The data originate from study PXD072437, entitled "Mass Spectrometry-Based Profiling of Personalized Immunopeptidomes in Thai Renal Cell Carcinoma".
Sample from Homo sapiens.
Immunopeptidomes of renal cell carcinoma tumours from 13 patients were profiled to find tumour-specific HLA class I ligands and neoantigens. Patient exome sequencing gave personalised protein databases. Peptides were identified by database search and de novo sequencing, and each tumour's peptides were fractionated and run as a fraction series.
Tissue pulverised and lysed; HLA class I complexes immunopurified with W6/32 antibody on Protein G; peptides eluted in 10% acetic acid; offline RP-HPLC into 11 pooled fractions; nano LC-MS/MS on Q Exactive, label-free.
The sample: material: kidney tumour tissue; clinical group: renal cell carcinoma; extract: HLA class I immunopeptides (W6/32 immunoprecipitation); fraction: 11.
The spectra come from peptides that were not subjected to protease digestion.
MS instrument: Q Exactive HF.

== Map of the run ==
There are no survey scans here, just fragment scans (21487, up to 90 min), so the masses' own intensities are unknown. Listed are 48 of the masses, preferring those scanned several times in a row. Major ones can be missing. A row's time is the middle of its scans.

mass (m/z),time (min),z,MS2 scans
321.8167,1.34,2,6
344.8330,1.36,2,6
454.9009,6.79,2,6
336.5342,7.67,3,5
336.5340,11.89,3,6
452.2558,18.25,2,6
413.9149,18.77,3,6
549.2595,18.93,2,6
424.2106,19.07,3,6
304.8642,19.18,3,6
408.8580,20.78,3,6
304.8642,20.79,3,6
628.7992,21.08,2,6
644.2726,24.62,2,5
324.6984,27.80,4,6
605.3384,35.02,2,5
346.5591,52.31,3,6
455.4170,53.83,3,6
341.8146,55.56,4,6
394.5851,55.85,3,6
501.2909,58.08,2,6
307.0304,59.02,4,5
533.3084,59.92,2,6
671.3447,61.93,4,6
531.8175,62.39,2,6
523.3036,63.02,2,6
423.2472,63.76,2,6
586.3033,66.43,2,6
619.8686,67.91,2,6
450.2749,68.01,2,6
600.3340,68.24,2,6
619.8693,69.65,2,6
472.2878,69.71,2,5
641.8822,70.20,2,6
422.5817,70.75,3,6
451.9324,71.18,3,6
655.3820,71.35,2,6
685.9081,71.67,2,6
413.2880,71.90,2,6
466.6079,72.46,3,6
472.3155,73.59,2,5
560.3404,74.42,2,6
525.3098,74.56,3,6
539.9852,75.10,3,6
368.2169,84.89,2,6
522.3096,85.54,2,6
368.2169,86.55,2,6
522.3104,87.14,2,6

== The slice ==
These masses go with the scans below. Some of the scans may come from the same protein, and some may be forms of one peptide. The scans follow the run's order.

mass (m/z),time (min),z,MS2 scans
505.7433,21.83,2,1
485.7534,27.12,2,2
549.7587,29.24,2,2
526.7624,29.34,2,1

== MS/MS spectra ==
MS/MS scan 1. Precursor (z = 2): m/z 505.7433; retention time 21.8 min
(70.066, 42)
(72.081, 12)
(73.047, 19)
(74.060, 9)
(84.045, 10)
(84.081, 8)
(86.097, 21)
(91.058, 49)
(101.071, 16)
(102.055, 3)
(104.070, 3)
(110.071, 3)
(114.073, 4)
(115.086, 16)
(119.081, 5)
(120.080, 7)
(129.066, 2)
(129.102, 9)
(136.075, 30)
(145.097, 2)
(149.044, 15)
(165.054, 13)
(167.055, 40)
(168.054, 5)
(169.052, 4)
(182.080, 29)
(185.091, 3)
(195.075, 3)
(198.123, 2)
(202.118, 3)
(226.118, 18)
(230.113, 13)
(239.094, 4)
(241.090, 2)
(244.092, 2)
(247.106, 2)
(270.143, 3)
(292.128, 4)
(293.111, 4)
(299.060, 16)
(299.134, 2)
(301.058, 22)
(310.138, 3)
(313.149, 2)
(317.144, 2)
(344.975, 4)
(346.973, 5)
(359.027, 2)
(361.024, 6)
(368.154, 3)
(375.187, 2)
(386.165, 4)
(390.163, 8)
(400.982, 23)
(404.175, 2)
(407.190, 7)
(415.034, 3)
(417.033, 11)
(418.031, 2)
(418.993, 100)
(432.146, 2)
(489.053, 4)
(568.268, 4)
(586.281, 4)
Candidates:
1) TQSSISPQY (0.99)
Source protein: Cytoplasmic FMR1-interacting protein 2 (CYFIP2, Q96F07)
Peak assignments: 182.08 y1, 310.14 y2, 407.19 y3, 230.11 b2, 317.14 b3, 404.18 b4, 292.13 y2-H2O, 293.11 y2-NH3, 390.16 y3-NH3, 299.13 b3-H2O, 386.17 b4-H2O, 586.28 b6-H2O, 74.06 a1, 202.12 a2, 313.15 int(SPQ), 375.19 int(SSIS), 70.07 immonium P, 84.05 immonium Q-NH3, 86.10 immonium L/I, 101.07 immonium Q, 136.08 immonium Y

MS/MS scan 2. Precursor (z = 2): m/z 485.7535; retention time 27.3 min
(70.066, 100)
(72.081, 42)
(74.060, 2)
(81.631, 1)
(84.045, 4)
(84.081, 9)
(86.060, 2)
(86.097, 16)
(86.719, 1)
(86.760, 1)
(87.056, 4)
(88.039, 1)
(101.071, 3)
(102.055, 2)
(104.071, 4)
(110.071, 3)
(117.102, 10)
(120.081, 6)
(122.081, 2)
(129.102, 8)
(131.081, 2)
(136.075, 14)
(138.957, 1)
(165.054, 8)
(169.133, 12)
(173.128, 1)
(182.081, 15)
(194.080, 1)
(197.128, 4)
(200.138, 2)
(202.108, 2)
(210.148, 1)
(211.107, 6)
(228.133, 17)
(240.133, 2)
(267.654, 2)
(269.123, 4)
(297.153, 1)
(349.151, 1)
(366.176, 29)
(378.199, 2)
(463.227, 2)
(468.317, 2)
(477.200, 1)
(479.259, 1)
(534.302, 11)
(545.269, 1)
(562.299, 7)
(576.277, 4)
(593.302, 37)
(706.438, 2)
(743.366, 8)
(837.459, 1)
Candidates:
1) VQPPGNPVY (0.99)
Source protein: DAZ-associated protein 2 (DAZAP2, Q15038)
Peak assignments: 182.08 y1, 378.20 y3, 743.37 y7, 228.13 b2, 479.26 b5, 593.30 b6, 211.11 b2-NH3, 576.28 b6-NH3, 200.14 a2, 169.13 int(PV-CO), 197.13 int(PV), 269.12 int(PGN), 366.18 int(PPGN), 463.23 int(PPGNP), 562.30 int(PPGNPV), 70.07 immonium P, 72.08 immonium V, 84.05 immonium Q-NH3, 87.06 immonium N, 101.07 immonium Q, 136.08 immonium Y

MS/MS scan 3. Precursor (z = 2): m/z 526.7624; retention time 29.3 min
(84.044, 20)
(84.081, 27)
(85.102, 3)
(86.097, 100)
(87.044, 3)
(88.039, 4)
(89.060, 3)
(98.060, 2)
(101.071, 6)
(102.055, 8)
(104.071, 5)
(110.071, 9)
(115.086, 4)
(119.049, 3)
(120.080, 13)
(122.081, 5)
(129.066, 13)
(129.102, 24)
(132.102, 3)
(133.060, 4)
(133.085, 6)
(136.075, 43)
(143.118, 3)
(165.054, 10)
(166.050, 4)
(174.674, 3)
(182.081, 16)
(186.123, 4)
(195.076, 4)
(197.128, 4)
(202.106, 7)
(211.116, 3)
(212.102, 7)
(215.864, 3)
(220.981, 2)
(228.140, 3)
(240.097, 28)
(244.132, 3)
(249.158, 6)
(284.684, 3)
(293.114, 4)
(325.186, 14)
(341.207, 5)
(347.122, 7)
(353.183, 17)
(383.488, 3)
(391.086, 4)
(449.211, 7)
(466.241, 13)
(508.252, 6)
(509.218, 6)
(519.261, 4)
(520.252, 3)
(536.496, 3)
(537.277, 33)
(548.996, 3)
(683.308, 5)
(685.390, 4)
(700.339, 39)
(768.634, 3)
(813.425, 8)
Candidates:
1) [Gln->pyro-Glu]-QQIYARQY (0.99)
Source protein: Homocysteine-responsive endoplasmic reticulum-resident ubiquitin-like domain member 1 protein (HERPUD1, Q15011)
Peak assignments: 182.08 y1, 466.24 y3, 537.28 y4, 700.34 y5, 813.43 y6, 240.10 b2, 353.18 b3, 293.11 y2-NH3, 449.21 y3-NH3, 519.26 y4-H2O, 520.25 y4-NH3, 683.31 y5-NH3, 84.04 a1, 212.10 a2, 325.19 a3, 86.10 immonium L/I, 101.07 immonium Q, 136.08 immonium Y

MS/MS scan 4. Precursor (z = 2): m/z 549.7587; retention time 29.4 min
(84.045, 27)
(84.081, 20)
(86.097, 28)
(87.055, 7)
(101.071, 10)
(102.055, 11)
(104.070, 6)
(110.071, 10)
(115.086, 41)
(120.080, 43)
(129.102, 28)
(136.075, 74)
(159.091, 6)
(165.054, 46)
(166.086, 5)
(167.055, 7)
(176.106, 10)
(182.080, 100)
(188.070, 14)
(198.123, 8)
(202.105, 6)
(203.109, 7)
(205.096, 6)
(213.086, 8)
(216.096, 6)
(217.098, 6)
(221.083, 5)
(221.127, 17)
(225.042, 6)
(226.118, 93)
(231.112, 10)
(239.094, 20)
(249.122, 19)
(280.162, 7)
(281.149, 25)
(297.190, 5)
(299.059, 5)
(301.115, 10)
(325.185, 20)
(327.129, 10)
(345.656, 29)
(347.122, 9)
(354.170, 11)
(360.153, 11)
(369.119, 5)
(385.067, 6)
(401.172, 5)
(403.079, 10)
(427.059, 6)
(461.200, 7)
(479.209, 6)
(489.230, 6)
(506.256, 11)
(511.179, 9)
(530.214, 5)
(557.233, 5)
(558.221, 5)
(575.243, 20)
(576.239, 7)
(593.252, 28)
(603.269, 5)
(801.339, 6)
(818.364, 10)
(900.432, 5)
Candidates:
1) FTETNPQVY (0.99)
Source protein: Low-density lipoprotein receptor-related protein 2 (LRP2, P98164)
Peak assignments: 182.08 y1, 281.15 y2, 506.26 y4, 249.12 b2, 479.21 b4, 593.25 b5, 818.36 b7, 489.23 y4-NH3, 603.27 y5-NH3, 231.11 b2-H2O, 360.15 b3-H2O, 461.20 b4-H2O, 575.24 b5-H2O, 801.34 b7-NH3, 221.13 a2, 198.12 int(PQ-CO), 216.10 int(TN), 226.12 int(PQ), 325.19 int(PQV), 84.05 immonium E-H2O, 87.06 immonium N, 101.07 immonium Q, 102.06 immonium E, 120.08 immonium F, 136.08 immonium Y, 576.24 b5-H2O isotope

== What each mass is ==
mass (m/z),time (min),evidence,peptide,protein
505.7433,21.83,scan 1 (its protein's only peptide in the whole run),TQSSISPQY,CYFIP2 (rests on one peptide)
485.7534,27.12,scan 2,VQPPGNPVY,DAZAP2
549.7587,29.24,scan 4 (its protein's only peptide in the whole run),FTETNPQVY,LRP2 (rests on one peptide)
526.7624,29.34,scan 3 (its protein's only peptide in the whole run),[Gln->pyro-Glu]-QQIYARQY,HERPUD1 (rests on one peptide)